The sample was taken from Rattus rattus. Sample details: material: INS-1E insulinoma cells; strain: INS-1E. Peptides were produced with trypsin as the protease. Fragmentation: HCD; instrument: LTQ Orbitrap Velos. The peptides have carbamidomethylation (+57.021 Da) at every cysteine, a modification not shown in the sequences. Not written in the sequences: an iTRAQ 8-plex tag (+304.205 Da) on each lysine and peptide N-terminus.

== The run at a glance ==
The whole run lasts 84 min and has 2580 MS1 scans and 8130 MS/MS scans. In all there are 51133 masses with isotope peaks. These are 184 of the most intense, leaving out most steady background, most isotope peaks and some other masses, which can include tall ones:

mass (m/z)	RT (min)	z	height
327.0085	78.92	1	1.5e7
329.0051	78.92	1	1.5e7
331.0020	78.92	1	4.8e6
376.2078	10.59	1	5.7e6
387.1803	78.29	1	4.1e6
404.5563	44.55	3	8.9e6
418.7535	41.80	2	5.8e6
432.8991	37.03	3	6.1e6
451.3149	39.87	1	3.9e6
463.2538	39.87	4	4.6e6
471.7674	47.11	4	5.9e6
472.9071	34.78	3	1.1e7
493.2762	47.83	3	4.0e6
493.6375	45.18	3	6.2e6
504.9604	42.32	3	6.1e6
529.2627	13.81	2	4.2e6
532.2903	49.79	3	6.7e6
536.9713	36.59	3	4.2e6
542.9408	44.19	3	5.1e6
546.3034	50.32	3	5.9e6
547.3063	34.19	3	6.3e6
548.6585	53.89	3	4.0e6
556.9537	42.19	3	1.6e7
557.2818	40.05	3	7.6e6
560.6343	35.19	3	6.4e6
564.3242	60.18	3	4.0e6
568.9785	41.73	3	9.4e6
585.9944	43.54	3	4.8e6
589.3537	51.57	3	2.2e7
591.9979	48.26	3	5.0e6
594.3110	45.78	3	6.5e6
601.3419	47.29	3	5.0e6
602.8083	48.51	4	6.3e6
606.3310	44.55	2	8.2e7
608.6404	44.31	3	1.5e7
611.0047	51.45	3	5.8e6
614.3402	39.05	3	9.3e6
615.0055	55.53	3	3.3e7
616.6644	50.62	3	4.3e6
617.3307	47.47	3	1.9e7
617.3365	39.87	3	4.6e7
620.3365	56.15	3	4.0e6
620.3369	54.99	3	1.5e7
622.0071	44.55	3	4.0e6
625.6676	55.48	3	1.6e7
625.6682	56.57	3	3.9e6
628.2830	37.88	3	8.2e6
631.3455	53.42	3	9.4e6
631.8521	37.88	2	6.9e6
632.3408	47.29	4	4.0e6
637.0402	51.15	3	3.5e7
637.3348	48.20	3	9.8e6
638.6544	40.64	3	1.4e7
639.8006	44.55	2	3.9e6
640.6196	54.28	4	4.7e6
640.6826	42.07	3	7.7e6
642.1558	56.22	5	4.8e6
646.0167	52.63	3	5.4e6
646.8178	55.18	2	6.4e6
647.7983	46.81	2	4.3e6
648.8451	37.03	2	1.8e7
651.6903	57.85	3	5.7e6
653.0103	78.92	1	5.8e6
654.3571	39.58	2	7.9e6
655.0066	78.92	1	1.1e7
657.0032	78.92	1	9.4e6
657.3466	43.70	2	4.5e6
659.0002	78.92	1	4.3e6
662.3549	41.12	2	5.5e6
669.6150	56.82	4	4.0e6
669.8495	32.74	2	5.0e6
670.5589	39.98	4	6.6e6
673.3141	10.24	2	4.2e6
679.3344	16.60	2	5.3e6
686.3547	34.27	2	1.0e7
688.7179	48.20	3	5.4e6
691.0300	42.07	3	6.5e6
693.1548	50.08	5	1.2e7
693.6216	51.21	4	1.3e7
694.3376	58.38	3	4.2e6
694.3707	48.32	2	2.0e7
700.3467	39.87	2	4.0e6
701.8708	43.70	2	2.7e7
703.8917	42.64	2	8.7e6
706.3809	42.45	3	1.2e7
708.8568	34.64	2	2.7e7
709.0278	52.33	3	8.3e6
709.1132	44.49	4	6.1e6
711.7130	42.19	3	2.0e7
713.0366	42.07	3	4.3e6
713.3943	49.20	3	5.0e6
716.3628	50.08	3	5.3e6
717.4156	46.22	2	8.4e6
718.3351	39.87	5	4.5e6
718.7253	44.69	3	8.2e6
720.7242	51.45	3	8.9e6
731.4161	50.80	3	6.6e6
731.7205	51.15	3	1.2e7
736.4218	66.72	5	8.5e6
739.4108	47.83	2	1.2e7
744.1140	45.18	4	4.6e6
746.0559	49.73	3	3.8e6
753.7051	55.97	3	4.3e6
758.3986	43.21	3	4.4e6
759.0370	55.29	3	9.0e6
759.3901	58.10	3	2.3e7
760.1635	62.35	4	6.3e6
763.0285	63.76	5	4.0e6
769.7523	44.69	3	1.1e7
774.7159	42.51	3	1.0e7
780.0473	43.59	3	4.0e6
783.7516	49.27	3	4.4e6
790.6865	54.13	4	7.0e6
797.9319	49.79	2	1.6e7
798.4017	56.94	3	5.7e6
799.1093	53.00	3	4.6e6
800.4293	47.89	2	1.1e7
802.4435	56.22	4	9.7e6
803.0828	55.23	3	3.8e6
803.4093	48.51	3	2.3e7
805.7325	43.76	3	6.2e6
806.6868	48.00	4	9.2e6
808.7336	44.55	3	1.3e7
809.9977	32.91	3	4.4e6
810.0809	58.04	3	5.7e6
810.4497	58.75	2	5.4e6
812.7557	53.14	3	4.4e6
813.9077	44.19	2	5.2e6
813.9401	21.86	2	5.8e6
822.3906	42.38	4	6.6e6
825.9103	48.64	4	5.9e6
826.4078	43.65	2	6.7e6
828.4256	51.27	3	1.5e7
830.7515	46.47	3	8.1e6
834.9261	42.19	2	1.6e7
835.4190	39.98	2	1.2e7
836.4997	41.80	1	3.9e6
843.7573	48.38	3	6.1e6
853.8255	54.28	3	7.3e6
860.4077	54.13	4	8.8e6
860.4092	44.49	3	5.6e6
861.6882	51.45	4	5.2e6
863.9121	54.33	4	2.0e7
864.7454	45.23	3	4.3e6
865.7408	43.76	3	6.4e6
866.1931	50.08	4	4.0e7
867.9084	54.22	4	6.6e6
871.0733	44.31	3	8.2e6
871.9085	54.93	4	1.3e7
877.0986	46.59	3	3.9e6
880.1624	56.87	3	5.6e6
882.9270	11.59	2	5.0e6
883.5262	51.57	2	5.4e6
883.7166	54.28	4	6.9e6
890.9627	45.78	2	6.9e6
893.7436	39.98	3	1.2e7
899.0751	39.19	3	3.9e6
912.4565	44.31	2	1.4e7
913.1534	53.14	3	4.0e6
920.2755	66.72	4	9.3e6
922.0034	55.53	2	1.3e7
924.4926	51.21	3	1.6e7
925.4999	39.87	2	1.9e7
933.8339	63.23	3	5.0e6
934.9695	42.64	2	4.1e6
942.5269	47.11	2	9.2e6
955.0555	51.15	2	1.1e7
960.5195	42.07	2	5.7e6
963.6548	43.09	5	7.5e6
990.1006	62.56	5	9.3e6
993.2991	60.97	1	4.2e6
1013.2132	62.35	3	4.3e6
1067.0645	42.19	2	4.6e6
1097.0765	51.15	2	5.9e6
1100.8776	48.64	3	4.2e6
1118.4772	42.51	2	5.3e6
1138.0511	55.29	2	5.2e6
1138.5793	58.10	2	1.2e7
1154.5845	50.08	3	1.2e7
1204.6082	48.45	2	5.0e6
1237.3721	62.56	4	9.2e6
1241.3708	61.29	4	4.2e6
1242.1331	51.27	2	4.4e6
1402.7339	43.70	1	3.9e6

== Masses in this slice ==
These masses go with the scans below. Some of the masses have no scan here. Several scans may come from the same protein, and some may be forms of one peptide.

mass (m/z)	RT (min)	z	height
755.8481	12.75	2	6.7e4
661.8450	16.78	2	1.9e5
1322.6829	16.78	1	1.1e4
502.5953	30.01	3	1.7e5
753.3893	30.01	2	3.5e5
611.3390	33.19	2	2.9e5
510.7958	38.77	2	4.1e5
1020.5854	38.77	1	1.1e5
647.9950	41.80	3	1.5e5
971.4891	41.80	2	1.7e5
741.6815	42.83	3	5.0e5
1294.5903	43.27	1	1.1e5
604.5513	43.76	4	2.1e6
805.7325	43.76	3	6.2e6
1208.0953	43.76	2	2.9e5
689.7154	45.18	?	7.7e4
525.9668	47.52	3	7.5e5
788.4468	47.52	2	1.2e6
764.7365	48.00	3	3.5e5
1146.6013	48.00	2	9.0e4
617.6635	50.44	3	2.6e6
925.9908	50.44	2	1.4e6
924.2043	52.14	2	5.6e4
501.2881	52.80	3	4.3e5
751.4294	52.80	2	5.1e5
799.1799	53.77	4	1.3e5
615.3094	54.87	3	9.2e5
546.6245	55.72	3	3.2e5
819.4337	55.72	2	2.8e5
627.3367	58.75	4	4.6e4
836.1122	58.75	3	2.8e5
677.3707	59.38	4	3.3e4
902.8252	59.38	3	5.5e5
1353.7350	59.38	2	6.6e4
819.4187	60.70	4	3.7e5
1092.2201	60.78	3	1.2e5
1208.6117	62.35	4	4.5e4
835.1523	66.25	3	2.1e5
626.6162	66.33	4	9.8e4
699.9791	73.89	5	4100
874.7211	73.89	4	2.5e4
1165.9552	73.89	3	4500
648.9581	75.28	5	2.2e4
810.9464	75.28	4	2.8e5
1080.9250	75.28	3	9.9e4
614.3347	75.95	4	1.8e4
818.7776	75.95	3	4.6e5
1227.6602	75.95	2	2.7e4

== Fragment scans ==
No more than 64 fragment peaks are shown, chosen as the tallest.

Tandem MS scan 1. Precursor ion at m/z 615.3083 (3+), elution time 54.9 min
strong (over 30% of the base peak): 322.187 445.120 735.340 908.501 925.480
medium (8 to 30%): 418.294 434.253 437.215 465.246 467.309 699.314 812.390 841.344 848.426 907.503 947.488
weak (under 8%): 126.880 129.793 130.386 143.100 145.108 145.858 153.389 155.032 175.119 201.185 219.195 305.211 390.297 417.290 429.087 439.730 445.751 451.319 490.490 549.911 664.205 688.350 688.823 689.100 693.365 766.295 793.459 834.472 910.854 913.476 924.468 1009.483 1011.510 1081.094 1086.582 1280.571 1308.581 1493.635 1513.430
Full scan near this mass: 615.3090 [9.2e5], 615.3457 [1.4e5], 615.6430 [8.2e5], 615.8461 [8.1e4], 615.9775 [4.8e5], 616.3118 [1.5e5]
Candidate sequences: no peptide assigned

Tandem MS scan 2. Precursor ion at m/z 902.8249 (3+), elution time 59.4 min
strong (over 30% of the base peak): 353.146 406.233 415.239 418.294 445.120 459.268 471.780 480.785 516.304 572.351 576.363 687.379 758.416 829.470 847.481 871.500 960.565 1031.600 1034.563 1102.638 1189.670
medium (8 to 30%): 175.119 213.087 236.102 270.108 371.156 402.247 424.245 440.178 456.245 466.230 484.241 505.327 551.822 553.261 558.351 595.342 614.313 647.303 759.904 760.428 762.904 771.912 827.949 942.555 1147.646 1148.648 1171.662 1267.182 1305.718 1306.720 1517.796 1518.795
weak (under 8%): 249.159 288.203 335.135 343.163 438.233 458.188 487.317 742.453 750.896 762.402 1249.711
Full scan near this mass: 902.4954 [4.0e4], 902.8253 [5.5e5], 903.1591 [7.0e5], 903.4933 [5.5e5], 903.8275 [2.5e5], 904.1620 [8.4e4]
Candidate sequences:
  LSAPSSLAASPDGTLYIADLGNIR (firm)
What each peak is:
175.119  y1
288.203  y2
402.247  y3
459.268  y4
572.351  y5
687.379  y6
758.416  y7
871.500  y8
1034.563  y9
1147.646  y10
1305.718  y12
1517.796  y14
418.294  b1
505.327  b2
576.363  b3
847.481  b6
960.565  b7
1031.600  b8
1102.638  b9
1189.670  b10
750.896  y14-17(2+)
487.317  b2-18
558.351  b3-18
829.470  b6-18
942.555  b7-18
1171.662  b10-18
213.087  internal PD
270.108  internal PDG
343.163  internal SAPS
371.156  internal ASPD
456.245  internal PSSLA
484.241  internal PDGTL
647.303  internal PDGTLY
1148.648  y10 isotope
1306.720  y12 isotope
1518.795  y14 isotope

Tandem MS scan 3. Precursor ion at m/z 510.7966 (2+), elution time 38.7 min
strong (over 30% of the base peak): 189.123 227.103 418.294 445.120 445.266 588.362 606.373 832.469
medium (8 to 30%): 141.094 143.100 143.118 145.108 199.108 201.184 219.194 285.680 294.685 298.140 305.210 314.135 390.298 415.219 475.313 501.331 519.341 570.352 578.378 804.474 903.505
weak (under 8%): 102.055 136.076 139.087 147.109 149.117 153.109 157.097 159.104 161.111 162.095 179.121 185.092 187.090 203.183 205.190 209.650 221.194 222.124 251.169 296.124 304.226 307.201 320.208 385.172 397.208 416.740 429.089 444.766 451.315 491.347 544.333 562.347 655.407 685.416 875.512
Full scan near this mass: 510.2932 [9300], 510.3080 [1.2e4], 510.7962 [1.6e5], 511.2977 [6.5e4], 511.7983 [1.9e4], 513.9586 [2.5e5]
Candidate sequences:
  ITSPEAV (firm)
What each peak is:
189.123  y2
415.219  y4
418.294  b1
519.341  b2
606.373  b3
832.469  b5
903.505  b6
397.208  y4-18
501.331  b2-18
588.362  b3-18
685.416  b4-18
390.298  a1
491.347  a2
578.378  a3
804.474  a5
875.512  a6
157.097  internal SP-28
185.092  internal SP
199.108  internal PE-28
227.103  internal PE
296.124  internal SPE-18
298.140  internal PEA
314.135  internal SPE
385.172  internal SPEA
102.055  imm(E)
305.210  cleaved tag

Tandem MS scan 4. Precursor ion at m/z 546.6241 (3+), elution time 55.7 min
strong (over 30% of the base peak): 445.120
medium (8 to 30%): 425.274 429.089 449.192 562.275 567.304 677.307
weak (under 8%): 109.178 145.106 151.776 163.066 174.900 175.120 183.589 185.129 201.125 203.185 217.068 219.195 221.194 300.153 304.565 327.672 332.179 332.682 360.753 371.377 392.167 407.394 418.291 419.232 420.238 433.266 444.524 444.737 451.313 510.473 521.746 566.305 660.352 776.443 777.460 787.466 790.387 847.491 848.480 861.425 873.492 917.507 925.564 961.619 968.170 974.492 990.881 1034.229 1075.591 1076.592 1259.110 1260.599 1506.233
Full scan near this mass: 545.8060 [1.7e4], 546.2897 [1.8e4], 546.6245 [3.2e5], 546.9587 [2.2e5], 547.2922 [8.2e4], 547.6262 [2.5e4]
Candidate sequences:
  DFPLALDIGCGR (firm)
What each peak is:
175.120  y1
392.167  y3
449.192  y4
562.275  y5
677.307  y6
790.387  y7
861.425  y8
974.492  y9
420.238  b1
567.304  b2
777.460  b4
848.480  b5
1076.592  b7
300.153  internal ALD

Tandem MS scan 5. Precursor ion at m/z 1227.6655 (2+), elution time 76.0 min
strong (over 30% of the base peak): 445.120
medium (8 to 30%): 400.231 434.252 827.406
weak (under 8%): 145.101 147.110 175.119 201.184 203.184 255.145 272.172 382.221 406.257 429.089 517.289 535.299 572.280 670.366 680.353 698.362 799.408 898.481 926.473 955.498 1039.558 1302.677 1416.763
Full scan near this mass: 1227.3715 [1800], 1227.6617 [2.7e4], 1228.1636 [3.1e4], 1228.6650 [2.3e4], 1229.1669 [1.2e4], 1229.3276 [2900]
Candidate sequences:
  ETYEVLLSFIQAALGDQPR (firm)
What each peak is:
175.119  y1
272.172  y2
400.231  y3
572.280  y5
955.498  y9
1302.677  y12
434.252  b1
535.299  b2
698.362  b3
827.406  b4
926.473  b5
1039.558  b6
255.145  y2-17
382.221  y3-18
517.289  b2-18
680.353  b3-18
406.257  a1
670.366  a3
799.408  a4
898.481  a5

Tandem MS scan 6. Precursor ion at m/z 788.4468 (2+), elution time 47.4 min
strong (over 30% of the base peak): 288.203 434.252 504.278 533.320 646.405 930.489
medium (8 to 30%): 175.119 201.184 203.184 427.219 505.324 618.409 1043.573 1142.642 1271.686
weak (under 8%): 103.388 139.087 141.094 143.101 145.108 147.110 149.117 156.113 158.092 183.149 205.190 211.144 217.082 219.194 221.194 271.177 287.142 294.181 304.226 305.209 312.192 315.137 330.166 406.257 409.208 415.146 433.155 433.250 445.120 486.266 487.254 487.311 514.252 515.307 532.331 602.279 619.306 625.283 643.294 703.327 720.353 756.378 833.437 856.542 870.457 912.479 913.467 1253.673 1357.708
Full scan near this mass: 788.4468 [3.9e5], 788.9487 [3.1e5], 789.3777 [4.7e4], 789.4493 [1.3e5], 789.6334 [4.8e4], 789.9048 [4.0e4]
Candidate sequences:
  EVIPITDSELR (firm)
What each peak is:
175.119  y1
288.203  y2
504.278  y4
619.306  y5
720.353  y6
833.437  y7
930.489  y8
1043.573  y9
1142.642  y10
434.252  b1
533.320  b2
646.405  b3
856.542  b5
158.092  y1-17
271.177  y2-17
486.266  y4-18
487.254  y4-17
602.279  y5-17
703.327  y6-17
912.479  y8-18
913.467  y8-17
406.257  a1
505.324  a2
618.409  a3
183.149  internal IP-28
211.144  internal IP
217.082  internal TD
294.181  internal PIT-18
312.192  internal PIT
330.166  internal ITD
427.219  internal PITD
433.155  internal TDSE
514.252  internal PITDS
643.294  internal PITDSE
305.209  cleaved tag

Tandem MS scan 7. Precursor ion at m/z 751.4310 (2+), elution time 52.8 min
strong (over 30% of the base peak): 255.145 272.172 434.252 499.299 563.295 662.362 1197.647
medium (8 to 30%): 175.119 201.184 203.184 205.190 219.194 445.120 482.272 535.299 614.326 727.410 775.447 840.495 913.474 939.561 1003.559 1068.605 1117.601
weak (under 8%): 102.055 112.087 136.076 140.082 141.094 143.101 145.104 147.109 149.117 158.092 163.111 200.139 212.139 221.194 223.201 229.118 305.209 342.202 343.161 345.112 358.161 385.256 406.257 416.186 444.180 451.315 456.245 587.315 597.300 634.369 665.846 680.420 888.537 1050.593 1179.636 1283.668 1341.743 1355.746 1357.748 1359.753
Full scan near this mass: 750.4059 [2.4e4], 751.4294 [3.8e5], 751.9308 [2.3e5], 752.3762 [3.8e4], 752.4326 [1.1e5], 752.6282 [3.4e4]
Candidate sequences:
  EEVLLDNIPR (firm)
What each peak is:
175.119  y1
272.172  y2
385.256  y3
499.299  y4
614.326  y5
727.410  y6
840.495  y7
939.561  y8
1068.605  y9
434.252  b1
563.295  b2
662.362  b3
775.447  b4
888.537  b5
1003.559  b6
1117.601  b7
158.092  y1-17
255.145  y2-17
482.272  y4-17
597.300  y5-17
1050.593  y9-18
406.257  a1
535.299  a2
634.369  a3
229.118  internal EV
342.202  internal EVL
343.161  internal LDN
456.245  internal LLDN
102.055  imm(E)
112.087  imm(R-17)
305.209  cleaved tag

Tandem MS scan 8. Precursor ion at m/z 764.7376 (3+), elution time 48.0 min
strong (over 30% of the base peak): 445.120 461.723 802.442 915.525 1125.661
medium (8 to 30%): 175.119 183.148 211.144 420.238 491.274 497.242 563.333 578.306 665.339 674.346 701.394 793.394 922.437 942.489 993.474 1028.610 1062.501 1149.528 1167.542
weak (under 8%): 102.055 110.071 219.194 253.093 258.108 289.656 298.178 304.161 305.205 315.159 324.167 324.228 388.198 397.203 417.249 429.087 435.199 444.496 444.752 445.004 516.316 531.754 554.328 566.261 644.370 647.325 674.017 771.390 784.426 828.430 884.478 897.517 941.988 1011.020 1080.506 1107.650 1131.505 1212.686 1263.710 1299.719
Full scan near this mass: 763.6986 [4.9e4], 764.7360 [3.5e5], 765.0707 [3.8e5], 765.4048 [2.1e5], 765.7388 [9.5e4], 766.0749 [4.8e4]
Candidate sequences:
  DASSQEASSPLLTGQVLER (firm)
What each peak is:
175.119  y1
304.161  y2
417.249  y3
516.316  y4
644.370  y5
701.394  y6
802.442  y7
915.525  y8
1028.610  y9
1125.661  y10
563.333  y10(2+)
1212.686  y11
1299.719  y12
420.238  b1
491.274  b2
578.306  b3
665.339  b4
793.394  b5
922.437  b6
993.474  b7
1080.506  b8
1167.542  b9
784.426  y7-18
897.517  y8-18
1107.650  y10-18
554.328  y10-18(2+)
647.325  b4-18
1062.501  b8-18
1149.528  b9-18
183.148  internal PL-28
211.144  internal PL
258.108  internal QE
298.178  internal SPL
324.228  internal PLL
102.055  imm(E)

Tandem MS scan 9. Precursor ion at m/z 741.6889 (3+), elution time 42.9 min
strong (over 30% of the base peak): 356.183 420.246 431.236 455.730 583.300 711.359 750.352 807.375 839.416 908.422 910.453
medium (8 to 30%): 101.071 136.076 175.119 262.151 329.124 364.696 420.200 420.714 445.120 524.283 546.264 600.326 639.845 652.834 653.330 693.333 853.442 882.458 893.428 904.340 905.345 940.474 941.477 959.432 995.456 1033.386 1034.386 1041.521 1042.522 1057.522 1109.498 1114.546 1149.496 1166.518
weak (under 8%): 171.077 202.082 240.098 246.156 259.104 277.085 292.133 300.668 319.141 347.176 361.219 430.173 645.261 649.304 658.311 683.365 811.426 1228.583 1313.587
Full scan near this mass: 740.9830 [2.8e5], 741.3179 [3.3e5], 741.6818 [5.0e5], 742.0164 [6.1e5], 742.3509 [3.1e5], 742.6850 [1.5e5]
Candidate sequences:
  DYQQAFGNSTGGFDGQAR (good)
What each peak is:
175.119  y1
246.156  y2
431.236  y4
546.264  y5
693.333  y6
750.352  y7
807.375  y8
908.422  y9
995.456  y10
1109.498  y11
1166.518  y12
1313.587  y13
583.300  b2
711.359  b3
839.416  b4
910.453  b5
1057.522  b6
1114.546  b7
1228.583  b8
1149.496  y12-17
893.428  b5-17
683.365  a3
811.426  a4
882.458  a5
202.082  internal NS
259.104  internal GNS
292.133  internal YQ
319.141  internal FGN
347.176  internal QAF
101.071  imm(Q)
136.076  imm(Y)

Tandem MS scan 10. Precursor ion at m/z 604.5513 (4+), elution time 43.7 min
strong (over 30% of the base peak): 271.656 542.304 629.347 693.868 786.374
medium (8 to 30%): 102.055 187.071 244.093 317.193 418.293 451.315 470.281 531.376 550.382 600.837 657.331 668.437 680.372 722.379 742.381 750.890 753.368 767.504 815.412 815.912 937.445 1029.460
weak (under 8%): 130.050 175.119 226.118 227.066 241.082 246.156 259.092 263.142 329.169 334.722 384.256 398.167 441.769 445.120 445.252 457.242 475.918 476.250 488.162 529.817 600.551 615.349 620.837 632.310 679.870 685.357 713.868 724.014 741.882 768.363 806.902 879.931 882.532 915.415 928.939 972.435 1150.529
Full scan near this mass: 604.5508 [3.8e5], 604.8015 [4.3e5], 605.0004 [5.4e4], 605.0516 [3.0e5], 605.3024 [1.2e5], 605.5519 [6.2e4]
Candidate sequences:
  ILHVN[Deamidated]GFNGEGGEEDPQAAR (firm)
What each peak is:
175.119  y1
246.156  y2
317.193  y3
445.252  y4
542.304  y5
271.656  y5(2+)
657.331  y6
329.169  y6(2+)
786.374  y7
915.415  y8
972.435  y9
1029.460  y10
418.293  b1
531.376  b2
668.437  b3
334.722  b3(2+)
767.504  b4
384.256  b4(2+)
882.532  b5
441.769  b5(2+)
470.281  b6(2+)
600.837  b8(2+)
629.347  b9(2+)
693.868  b10(2+)
722.379  b11(2+)
750.890  b12(2+)
815.412  b13(2+)
879.931  b14(2+)
937.445  b15(2+)
263.142  y5-17(2+)
768.363  y7-18
620.837  b9-17(2+)
685.357  b10-17(2+)
713.868  b11-17(2+)
741.882  b12-18(2+)
742.381  b12-17(2+)
806.902  b13-17(2+)
928.939  b15-17(2+)
187.071  internal GE
226.118  internal PQ
241.082  internal EE-18
244.093  internal GEG
259.092  internal EE
102.055  imm(E)
815.912  b13(2+) isotope

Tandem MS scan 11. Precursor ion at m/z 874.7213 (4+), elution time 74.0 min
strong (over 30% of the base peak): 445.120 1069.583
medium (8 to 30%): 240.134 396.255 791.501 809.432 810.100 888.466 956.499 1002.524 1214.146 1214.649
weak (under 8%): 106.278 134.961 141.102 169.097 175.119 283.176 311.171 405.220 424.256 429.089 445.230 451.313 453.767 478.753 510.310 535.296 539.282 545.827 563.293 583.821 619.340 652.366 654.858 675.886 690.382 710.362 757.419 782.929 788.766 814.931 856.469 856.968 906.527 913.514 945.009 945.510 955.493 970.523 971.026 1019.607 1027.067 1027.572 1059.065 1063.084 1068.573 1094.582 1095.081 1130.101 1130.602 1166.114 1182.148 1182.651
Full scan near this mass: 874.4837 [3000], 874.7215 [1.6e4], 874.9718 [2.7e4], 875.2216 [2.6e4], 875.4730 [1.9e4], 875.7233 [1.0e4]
Candidate sequences:
  EEFVFIPAAALDLFDYM[Oxidation]LALDPSKR (firm)
What each peak is:
175.119  y1
791.501  y4
396.255  y4(2+)
906.527  y5
453.767  y5(2+)
1019.607  y6
510.310  y6(2+)
545.827  y7(2+)
675.886  y9(2+)
757.419  y10(2+)
814.931  y11(2+)
888.466  y12(2+)
945.009  y13(2+)
1002.524  y14(2+)
1059.065  y15(2+)
1094.582  y16(2+)
1130.101  y17(2+)
1214.146  y19(2+)
563.293  b2
710.362  b3
809.432  b4
956.499  b5
1069.583  b6
782.929  y11-64(2+)
856.469  y12-64(2+)
970.523  y14-64(2+)
1027.067  y15-64(2+)
1182.148  y19-64(2+)
535.296  a2
141.102  internal PA-28
169.097  internal PA
240.134  internal PAA
311.171  internal PAAA
424.256  internal PAAAL
539.282  internal PAAALD
856.968  y12-64(2+) isotope
945.510  y13(2+) isotope
971.026  y14-64(2+) isotope
1027.572  y15-64(2+) isotope
1095.081  y16(2+) isotope
1130.602  y17(2+) isotope
1182.651  y19-64(2+) isotope
1214.649  y19(2+) isotope

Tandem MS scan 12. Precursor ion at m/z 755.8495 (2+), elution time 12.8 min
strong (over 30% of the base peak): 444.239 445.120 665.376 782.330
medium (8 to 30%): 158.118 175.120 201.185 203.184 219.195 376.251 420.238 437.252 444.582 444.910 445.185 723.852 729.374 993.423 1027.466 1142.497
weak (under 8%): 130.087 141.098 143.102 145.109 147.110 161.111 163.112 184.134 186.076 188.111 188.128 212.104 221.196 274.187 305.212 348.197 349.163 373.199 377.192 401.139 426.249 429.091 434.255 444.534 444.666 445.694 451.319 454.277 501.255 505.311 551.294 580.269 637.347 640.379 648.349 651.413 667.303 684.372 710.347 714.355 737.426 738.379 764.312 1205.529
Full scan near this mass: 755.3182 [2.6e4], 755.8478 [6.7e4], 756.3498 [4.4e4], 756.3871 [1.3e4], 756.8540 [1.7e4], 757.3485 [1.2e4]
Candidate sequences:
  DCSDPNPM[Oxidation]VR (firm)
What each peak is:
175.120  y1
274.187  y2
729.374  y6
420.238  b1
580.269  b2
667.303  b3
782.330  b4
993.423  b6
454.277  y4-64
501.255  y4-17
665.376  y6-64
1027.466  y9-64
764.312  b4-18
723.852  p-64(2+)
305.212  cleaved tag

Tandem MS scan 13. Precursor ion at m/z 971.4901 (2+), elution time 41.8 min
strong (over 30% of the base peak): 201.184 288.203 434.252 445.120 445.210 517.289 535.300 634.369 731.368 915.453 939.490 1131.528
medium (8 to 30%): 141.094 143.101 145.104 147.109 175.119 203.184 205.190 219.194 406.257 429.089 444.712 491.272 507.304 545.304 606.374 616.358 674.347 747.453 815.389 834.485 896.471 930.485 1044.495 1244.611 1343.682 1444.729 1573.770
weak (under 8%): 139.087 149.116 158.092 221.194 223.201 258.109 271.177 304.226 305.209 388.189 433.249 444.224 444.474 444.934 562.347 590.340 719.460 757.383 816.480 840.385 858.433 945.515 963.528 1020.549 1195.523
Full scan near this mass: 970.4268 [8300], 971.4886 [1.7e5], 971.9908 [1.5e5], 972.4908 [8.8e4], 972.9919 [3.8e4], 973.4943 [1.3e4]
Candidate sequences:
  ETVLSEGTM[Oxidation]EQELR (firm)
What each peak is:
175.119  y1
288.203  y2
545.304  y4
674.347  y5
1195.523  y10
434.252  b1
535.300  b2
634.369  b3
747.453  b4
834.485  b5
963.528  b6
1020.549  b7
158.092  y1-17
271.177  y2-17
757.383  y6-64
858.433  y7-64
915.453  y8-64
1044.495  y9-64
1131.528  y10-64
1244.611  y11-64
1343.682  y12-64
1444.729  y13-64
517.289  b2-18
616.358  b3-18
816.480  b5-18
945.515  b6-18
406.257  a1
507.304  a2
606.374  a3
719.460  a4
939.490  p-64(2+)
305.209  cleaved tag

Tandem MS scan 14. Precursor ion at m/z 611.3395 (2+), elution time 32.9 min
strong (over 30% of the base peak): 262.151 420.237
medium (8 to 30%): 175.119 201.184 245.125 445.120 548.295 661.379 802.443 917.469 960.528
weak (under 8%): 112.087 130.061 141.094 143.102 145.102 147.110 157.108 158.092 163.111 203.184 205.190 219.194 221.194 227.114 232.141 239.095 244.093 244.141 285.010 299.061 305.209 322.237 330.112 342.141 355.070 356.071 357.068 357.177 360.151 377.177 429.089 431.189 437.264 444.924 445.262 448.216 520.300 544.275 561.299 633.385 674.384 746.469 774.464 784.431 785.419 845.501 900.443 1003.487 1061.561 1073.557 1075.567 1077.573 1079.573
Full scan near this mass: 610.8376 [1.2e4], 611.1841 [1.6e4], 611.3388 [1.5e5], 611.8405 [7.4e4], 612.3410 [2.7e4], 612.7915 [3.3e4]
Candidate sequences:
  DQILADSR (firm)
What each peak is:
175.119  y1
262.151  y2
377.177  y3
448.216  y4
561.299  y5
674.384  y6
802.443  y7
420.237  b1
548.295  b2
661.379  b3
774.464  b4
845.501  b5
960.528  b6
157.108  y1-18
158.092  y1-17
244.141  y2-18
245.125  y2-17
360.151  y3-17
431.189  y4-17
544.275  y5-17
784.431  y7-18
785.419  y7-17
520.300  a2
633.385  a3
746.469  a4
112.087  imm(R-17)
305.209  cleaved tag

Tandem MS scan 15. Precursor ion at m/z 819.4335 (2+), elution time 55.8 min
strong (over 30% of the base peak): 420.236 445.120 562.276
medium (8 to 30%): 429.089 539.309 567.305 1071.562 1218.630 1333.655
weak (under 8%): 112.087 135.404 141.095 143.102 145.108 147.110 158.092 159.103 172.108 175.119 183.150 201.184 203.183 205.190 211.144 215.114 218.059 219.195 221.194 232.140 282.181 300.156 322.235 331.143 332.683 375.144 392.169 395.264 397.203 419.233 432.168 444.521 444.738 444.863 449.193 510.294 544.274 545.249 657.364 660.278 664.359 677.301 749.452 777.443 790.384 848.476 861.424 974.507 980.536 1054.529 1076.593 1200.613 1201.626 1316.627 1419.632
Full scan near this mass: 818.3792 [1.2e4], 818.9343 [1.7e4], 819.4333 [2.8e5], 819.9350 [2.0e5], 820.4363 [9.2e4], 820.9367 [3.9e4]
Same neutral mass as scan 4, in a different charge state and at about the same time. Shared peaks include that scan's y1, y3, y4, y5, y6, y7, y8 and y9.
Candidate sequences:
  DFPLALDIGCGR (firm)
What each peak is:
175.119  y1
232.140  y2
392.169  y3
449.193  y4
562.276  y5
677.301  y6
790.384  y7
861.424  y8
974.507  y9
1071.562  y10
1218.630  y11
420.236  b1
567.305  b2
664.359  b3
777.443  b4
848.476  b5
1076.593  b7
158.092  y1-17
215.114  y2-17
375.144  y3-17
432.168  y4-17
545.249  y5-17
660.278  y6-17
1054.529  y10-17
1200.613  y11-18
539.309  a2
749.452  a4
183.150  internal PL-28
211.144  internal PL
218.059  internal GC
282.181  internal PLA
300.156  internal ALD
331.143  internal IGC
395.264  internal PLAL
510.294  internal PLALD
112.087  imm(R-17)
1201.626  y11-18 isotope

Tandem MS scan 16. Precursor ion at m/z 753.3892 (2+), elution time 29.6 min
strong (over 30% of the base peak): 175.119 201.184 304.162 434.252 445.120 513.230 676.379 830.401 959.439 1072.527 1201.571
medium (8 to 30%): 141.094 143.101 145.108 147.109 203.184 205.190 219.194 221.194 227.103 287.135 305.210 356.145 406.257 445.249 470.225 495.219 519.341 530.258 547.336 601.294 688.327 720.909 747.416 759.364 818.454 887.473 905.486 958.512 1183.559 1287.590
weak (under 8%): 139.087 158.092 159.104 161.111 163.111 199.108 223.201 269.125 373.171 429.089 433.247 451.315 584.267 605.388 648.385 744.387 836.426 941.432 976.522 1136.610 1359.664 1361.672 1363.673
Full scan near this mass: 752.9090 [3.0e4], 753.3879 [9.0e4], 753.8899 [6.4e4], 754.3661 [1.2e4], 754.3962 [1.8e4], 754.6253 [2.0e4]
Candidate sequences:
  ELEAASAPEER (firm)
What each peak is:
175.119  y1
304.162  y2
530.258  y4
601.294  y5
688.327  y6
759.364  y7
830.401  y8
959.439  y9
1072.527  y10
434.252  b1
547.336  b2
676.379  b3
747.416  b4
818.454  b5
905.486  b6
976.522  b7
158.092  y1-17
287.135  y2-17
513.230  y4-17
584.267  y5-17
941.432  y9-18
887.473  b6-18
958.512  b7-18
406.257  a1
519.341  a2
648.385  a3
744.387  p-18(2+)
199.108  internal PE-28
227.103  internal PE
356.145  internal PEE
305.210  cleaved tag

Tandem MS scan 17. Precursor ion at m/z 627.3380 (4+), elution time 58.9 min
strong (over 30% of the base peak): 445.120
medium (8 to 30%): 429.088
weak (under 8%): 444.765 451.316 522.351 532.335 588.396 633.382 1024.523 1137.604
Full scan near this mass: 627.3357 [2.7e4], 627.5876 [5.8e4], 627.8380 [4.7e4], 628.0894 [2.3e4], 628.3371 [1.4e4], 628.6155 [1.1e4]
Candidate sequences:
  NITFDELVEAYQEQAK (good)
What each peak is:
451.316  y1
522.351  y2
532.335  b2
633.382  b3
1024.523  b6
1137.604  b7

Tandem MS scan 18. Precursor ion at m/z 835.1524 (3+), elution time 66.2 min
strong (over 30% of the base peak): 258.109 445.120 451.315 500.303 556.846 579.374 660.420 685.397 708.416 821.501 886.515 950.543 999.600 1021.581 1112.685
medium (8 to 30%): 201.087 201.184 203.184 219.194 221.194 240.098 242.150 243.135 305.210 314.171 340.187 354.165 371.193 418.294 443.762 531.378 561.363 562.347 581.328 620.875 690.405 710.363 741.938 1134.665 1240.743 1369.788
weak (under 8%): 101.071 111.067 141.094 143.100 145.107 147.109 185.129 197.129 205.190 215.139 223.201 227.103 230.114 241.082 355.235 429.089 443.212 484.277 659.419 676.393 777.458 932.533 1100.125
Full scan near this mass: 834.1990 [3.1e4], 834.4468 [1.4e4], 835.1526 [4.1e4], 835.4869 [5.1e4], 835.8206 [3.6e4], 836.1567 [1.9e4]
Candidate sequences:
  LLEPELLQEIAEIEQK (firm)
What each peak is:
451.315  y1
579.374  y2
708.416  y3
821.501  y4
950.543  y5
1021.581  y6
1134.665  y7
418.294  b1
531.378  b2
660.420  b3
886.515  b5
999.600  b6
1112.685  b7
1240.743  b8
1369.788  b9
561.363  y2-18
562.347  y2-17
690.405  y3-18
932.533  y5-18
185.129  internal IA
201.087  internal AE
215.139  internal LE-28
227.103  internal EP
230.114  internal QE-28
240.098  internal QE-18
242.150  internal LQ
243.135  internal LE
258.109  internal QE
314.171  internal EIA
340.187  internal LEP
355.235  internal LLQ
371.193  internal LQE
443.212  internal EIAE
484.277  internal ELLQ
581.328  internal PELLQ
710.363  internal PELLQE
101.071  imm(Q)
305.210  cleaved tag

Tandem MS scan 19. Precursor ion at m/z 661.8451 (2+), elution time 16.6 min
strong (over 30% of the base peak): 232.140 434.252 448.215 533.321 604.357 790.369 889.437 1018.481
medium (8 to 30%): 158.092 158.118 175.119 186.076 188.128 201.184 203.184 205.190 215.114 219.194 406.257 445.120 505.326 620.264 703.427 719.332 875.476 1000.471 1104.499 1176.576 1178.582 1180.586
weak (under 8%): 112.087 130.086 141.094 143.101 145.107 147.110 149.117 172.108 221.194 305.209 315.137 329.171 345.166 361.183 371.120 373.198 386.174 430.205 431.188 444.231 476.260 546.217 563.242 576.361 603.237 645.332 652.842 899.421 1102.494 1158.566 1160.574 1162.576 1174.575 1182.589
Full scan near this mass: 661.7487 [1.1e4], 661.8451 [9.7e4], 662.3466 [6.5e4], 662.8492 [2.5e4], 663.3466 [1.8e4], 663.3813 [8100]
Candidate sequences:
  EVAVGDSEGR (firm)
What each peak is:
175.119  y1
232.140  y2
361.183  y3
448.215  y4
563.242  y5
620.264  y6
719.332  y7
790.369  y8
889.437  y9
434.252  b1
533.321  b2
604.357  b3
703.427  b4
875.476  b6
158.092  y1-17
215.114  y2-17
430.205  y4-18
431.188  y4-17
546.217  y5-17
603.237  y6-17
406.257  a1
505.326  a2
576.361  a3
652.842  p-18(2+)
112.087  imm(R-17)
305.209  cleaved tag

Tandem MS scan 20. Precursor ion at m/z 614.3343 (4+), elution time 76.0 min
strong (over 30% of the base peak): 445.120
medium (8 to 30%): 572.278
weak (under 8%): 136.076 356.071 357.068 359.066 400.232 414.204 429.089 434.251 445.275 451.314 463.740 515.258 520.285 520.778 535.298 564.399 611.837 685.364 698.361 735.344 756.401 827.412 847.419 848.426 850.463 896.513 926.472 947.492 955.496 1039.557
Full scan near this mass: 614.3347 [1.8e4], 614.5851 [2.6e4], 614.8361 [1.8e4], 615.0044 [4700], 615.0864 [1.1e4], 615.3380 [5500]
Same neutral mass as scan 5, at another charge and at about the same time. The peaks in common include that scan's b2, b3, b4, b5, b6, y3, y5 and y9.
Candidate sequences:
  ETYEVLLSFIQAALGDQPR (firm)
What each peak is:
400.232  y3
515.258  y4
572.278  y5
685.364  y6
756.401  y7
955.496  y9
434.251  b1
535.298  b2
698.361  b3
827.412  b4
926.472  b5
1039.557  b6
414.204  internal LGDQ
136.076  imm(Y)

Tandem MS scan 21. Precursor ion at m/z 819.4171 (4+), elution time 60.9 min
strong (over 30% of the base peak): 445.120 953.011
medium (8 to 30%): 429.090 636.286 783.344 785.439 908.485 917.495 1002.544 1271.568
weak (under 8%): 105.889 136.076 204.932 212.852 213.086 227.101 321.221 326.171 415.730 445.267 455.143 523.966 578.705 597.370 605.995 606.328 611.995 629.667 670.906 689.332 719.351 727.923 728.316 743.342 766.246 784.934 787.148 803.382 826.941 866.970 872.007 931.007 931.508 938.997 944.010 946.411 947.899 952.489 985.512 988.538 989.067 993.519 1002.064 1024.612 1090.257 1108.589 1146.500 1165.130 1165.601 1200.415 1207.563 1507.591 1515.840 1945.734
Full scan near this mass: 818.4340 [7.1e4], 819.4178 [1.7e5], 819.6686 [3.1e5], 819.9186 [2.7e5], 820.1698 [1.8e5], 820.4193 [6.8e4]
Candidate sequences:
  ELDKVFNDYTAVPDLYFENAM[Oxidation]R (firm)
What each peak is:
783.344  y6
946.411  y7
1271.568  y10
597.370  b5(2+)
670.906  b6(2+)
727.923  b7(2+)
785.439  b8(2+)
866.970  b9(2+)
917.495  b10(2+)
953.011  b11(2+)
1002.544  b12(2+)
1108.589  b14(2+)
1165.130  b15(2+)
719.351  y6-64
1207.563  y10-64
908.485  b10-18(2+)
944.010  b11-18(2+)
213.086  internal PD
326.171  internal PDL
136.076  imm(Y)

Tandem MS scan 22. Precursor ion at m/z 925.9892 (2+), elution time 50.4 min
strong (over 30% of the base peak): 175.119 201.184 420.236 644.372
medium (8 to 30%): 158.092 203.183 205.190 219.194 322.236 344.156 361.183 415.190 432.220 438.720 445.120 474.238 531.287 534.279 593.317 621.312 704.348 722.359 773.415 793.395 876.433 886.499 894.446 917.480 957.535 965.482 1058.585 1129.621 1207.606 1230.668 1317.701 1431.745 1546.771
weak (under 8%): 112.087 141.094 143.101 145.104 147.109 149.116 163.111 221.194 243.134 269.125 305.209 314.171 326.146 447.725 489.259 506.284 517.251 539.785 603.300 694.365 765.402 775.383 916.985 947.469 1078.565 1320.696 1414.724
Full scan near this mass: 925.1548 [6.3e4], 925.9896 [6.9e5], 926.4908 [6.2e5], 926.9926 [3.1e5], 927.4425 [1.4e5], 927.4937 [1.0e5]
Candidate sequences:
  DNSTATALELVAGER (firm)
What each peak is:
175.119  y1
361.183  y3
432.220  y4
531.287  y5
644.372  y6
773.415  y7
886.499  y8
957.535  y9
1058.585  y10
1129.621  y11
1230.668  y12
1317.701  y13
1431.745  y14
420.236  b1
534.279  b2
621.312  b3
722.359  b4
793.395  b5
894.446  b6
965.482  b7
1078.565  b8
1207.606  b9
1320.696  b10
158.092  y1-17
344.156  y3-17
415.190  y4-17
1414.724  y14-17
517.251  b2-17
603.300  b3-18
704.348  b4-18
775.383  b5-18
876.433  b6-18
947.469  b7-18
506.284  a2
593.317  a3
694.365  a4
765.402  a5
916.985  p-18(2+)
917.480  p-17(2+)
243.134  internal LE
314.171  internal ALE
112.087  imm(R-17)
305.209  cleaved tag

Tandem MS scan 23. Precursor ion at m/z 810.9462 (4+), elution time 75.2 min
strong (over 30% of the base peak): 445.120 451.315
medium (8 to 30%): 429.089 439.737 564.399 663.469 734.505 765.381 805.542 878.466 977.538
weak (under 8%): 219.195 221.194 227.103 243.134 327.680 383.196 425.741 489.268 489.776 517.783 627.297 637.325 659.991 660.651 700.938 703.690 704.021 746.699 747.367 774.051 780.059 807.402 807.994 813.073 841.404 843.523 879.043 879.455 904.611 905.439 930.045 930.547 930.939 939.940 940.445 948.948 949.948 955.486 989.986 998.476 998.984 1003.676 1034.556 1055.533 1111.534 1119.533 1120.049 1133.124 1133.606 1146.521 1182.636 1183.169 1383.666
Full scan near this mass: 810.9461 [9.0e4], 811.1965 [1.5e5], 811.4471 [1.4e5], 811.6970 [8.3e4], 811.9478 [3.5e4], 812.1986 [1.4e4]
Candidate sequences:
  NAM[Oxidation]QIVGFSDPEAESVLEVVAAVLK (firm)
What each peak is:
451.315  y1
564.399  y2
663.469  y3
734.505  y4
805.542  y5
904.611  y6
1003.676  y7
637.325  b3
765.381  b4
878.466  b5
977.538  b6
1034.556  b7
747.367  b4-18
879.455  b5 isotope

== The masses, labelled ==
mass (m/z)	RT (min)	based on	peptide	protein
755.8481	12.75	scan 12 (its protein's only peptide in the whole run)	DCSDPNPM[Oxidation]VR	Ap4b1 (rests on one peptide)
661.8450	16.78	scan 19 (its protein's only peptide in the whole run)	EVAVGDSEGR	Dync1i1 (rests on one peptide)
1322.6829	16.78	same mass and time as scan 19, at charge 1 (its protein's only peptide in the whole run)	EVAVGDSEGR	Dync1i1 (rests on one peptide)
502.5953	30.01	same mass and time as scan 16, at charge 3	ELEAASAPEER	Eif4g3
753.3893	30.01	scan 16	ELEAASAPEER	Eif4g3
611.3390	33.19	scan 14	DQILADSR	Washc5
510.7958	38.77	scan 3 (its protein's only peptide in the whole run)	ITSPEAV	Mrpl9 (rests on one peptide)
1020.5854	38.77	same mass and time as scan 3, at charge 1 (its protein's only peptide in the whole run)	ITSPEAV	Mrpl9 (rests on one peptide)
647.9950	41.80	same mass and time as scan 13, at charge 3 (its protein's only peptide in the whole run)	ETVLSEGTM[Oxidation]EQELR	Dock6 (rests on one peptide)
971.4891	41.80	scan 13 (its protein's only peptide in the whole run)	ETVLSEGTM[Oxidation]EQELR	Dock6 (rests on one peptide)
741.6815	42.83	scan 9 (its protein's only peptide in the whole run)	DYQQAFGNSTGGFDGQAR	Rbm14 (rests on one peptide)
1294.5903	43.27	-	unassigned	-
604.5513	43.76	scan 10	ILHVN[Deamidated]GFNGEGGEEDPQAAR	Gnas
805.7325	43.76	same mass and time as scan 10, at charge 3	ILHVN[Deamidated]GFNGEGGEEDPQAAR	Gnas
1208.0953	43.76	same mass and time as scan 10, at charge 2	ILHVN[Deamidated]GFNGEGGEEDPQAAR	Gnas
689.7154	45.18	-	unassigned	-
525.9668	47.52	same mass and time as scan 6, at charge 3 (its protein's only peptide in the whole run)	EVIPITDSELR	Ppp4r3b (rests on one peptide)
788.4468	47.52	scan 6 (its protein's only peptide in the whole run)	EVIPITDSELR	Ppp4r3b (rests on one peptide)
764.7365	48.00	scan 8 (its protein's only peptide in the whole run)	DASSQEASSPLLTGQVLER	Cog2 (rests on one peptide)
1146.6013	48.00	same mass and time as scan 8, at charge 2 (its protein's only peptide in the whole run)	DASSQEASSPLLTGQVLER	Cog2 (rests on one peptide)
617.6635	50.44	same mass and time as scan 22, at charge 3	DNSTATALELVAGER	Smc2
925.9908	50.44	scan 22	DNSTATALELVAGER	Smc2
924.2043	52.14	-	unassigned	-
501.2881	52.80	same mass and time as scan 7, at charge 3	EEVLLDNIPR	Washc5
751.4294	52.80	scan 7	EEVLLDNIPR	Washc5
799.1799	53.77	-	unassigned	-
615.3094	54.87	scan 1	unassigned	-
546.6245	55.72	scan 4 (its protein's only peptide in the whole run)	DFPLALDIGCGR	Ndufaf5 (rests on one peptide)
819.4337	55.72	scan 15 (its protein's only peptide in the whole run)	DFPLALDIGCGR	Ndufaf5 (rests on one peptide)
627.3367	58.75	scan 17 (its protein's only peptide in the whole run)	NITFDELVEAYQEQAK	Mtr (rests on one peptide)
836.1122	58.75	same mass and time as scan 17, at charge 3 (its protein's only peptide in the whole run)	NITFDELVEAYQEQAK	Mtr (rests on one peptide)
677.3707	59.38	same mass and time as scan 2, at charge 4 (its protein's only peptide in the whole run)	LSAPSSLAASPDGTLYIADLGNIR	Tenm3 (rests on one peptide)
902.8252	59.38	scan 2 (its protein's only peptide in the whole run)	LSAPSSLAASPDGTLYIADLGNIR	Tenm3 (rests on one peptide)
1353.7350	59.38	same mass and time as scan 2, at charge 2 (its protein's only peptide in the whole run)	LSAPSSLAASPDGTLYIADLGNIR	Tenm3 (rests on one peptide)
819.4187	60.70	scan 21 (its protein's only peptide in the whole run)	ELDKVFNDYTAVPDLYFENAM[Oxidation]R	Ece1 (rests on one peptide)
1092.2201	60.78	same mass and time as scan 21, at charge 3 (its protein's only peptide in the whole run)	ELDKVFNDYTAVPDLYFENAM[Oxidation]R	Ece1 (rests on one peptide)
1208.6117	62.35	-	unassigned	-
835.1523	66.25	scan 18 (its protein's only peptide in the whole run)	LLEPELLQEIAEIEQK	Dtx3l (rests on one peptide)
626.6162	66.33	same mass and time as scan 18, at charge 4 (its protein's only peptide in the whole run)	LLEPELLQEIAEIEQK	Dtx3l (rests on one peptide)
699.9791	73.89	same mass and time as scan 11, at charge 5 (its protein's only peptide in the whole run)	EEFVFIPAAALDLFDYM[Oxidation]LALDPSKR	Cdk13 (rests on one peptide)
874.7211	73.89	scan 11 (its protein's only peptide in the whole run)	EEFVFIPAAALDLFDYM[Oxidation]LALDPSKR	Cdk13 (rests on one peptide)
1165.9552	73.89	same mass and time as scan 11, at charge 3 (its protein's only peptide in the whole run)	EEFVFIPAAALDLFDYM[Oxidation]LALDPSKR	Cdk13 (rests on one peptide)
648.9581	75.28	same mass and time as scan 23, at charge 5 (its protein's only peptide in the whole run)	NAM[Oxidation]QIVGFSDPEAESVLEVVAAVLK	Myo1b (rests on one peptide)
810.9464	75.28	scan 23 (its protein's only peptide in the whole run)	NAM[Oxidation]QIVGFSDPEAESVLEVVAAVLK	Myo1b (rests on one peptide)
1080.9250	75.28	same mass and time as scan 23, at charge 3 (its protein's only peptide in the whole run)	NAM[Oxidation]QIVGFSDPEAESVLEVVAAVLK	Myo1b (rests on one peptide)
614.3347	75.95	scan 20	ETYEVLLSFIQAALGDQPR	Snrnp200
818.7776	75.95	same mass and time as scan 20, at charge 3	ETYEVLLSFIQAALGDQPR	Snrnp200
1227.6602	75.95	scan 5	ETYEVLLSFIQAALGDQPR	Snrnp200

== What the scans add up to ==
- Scans 7 and 14: 2 peptides of WASH complex subunit 5 (Washc5, A0A8I6AFP0, Rattus norvegicus). These scans cover residues 352-361 and 397-404 of its 1161 residues.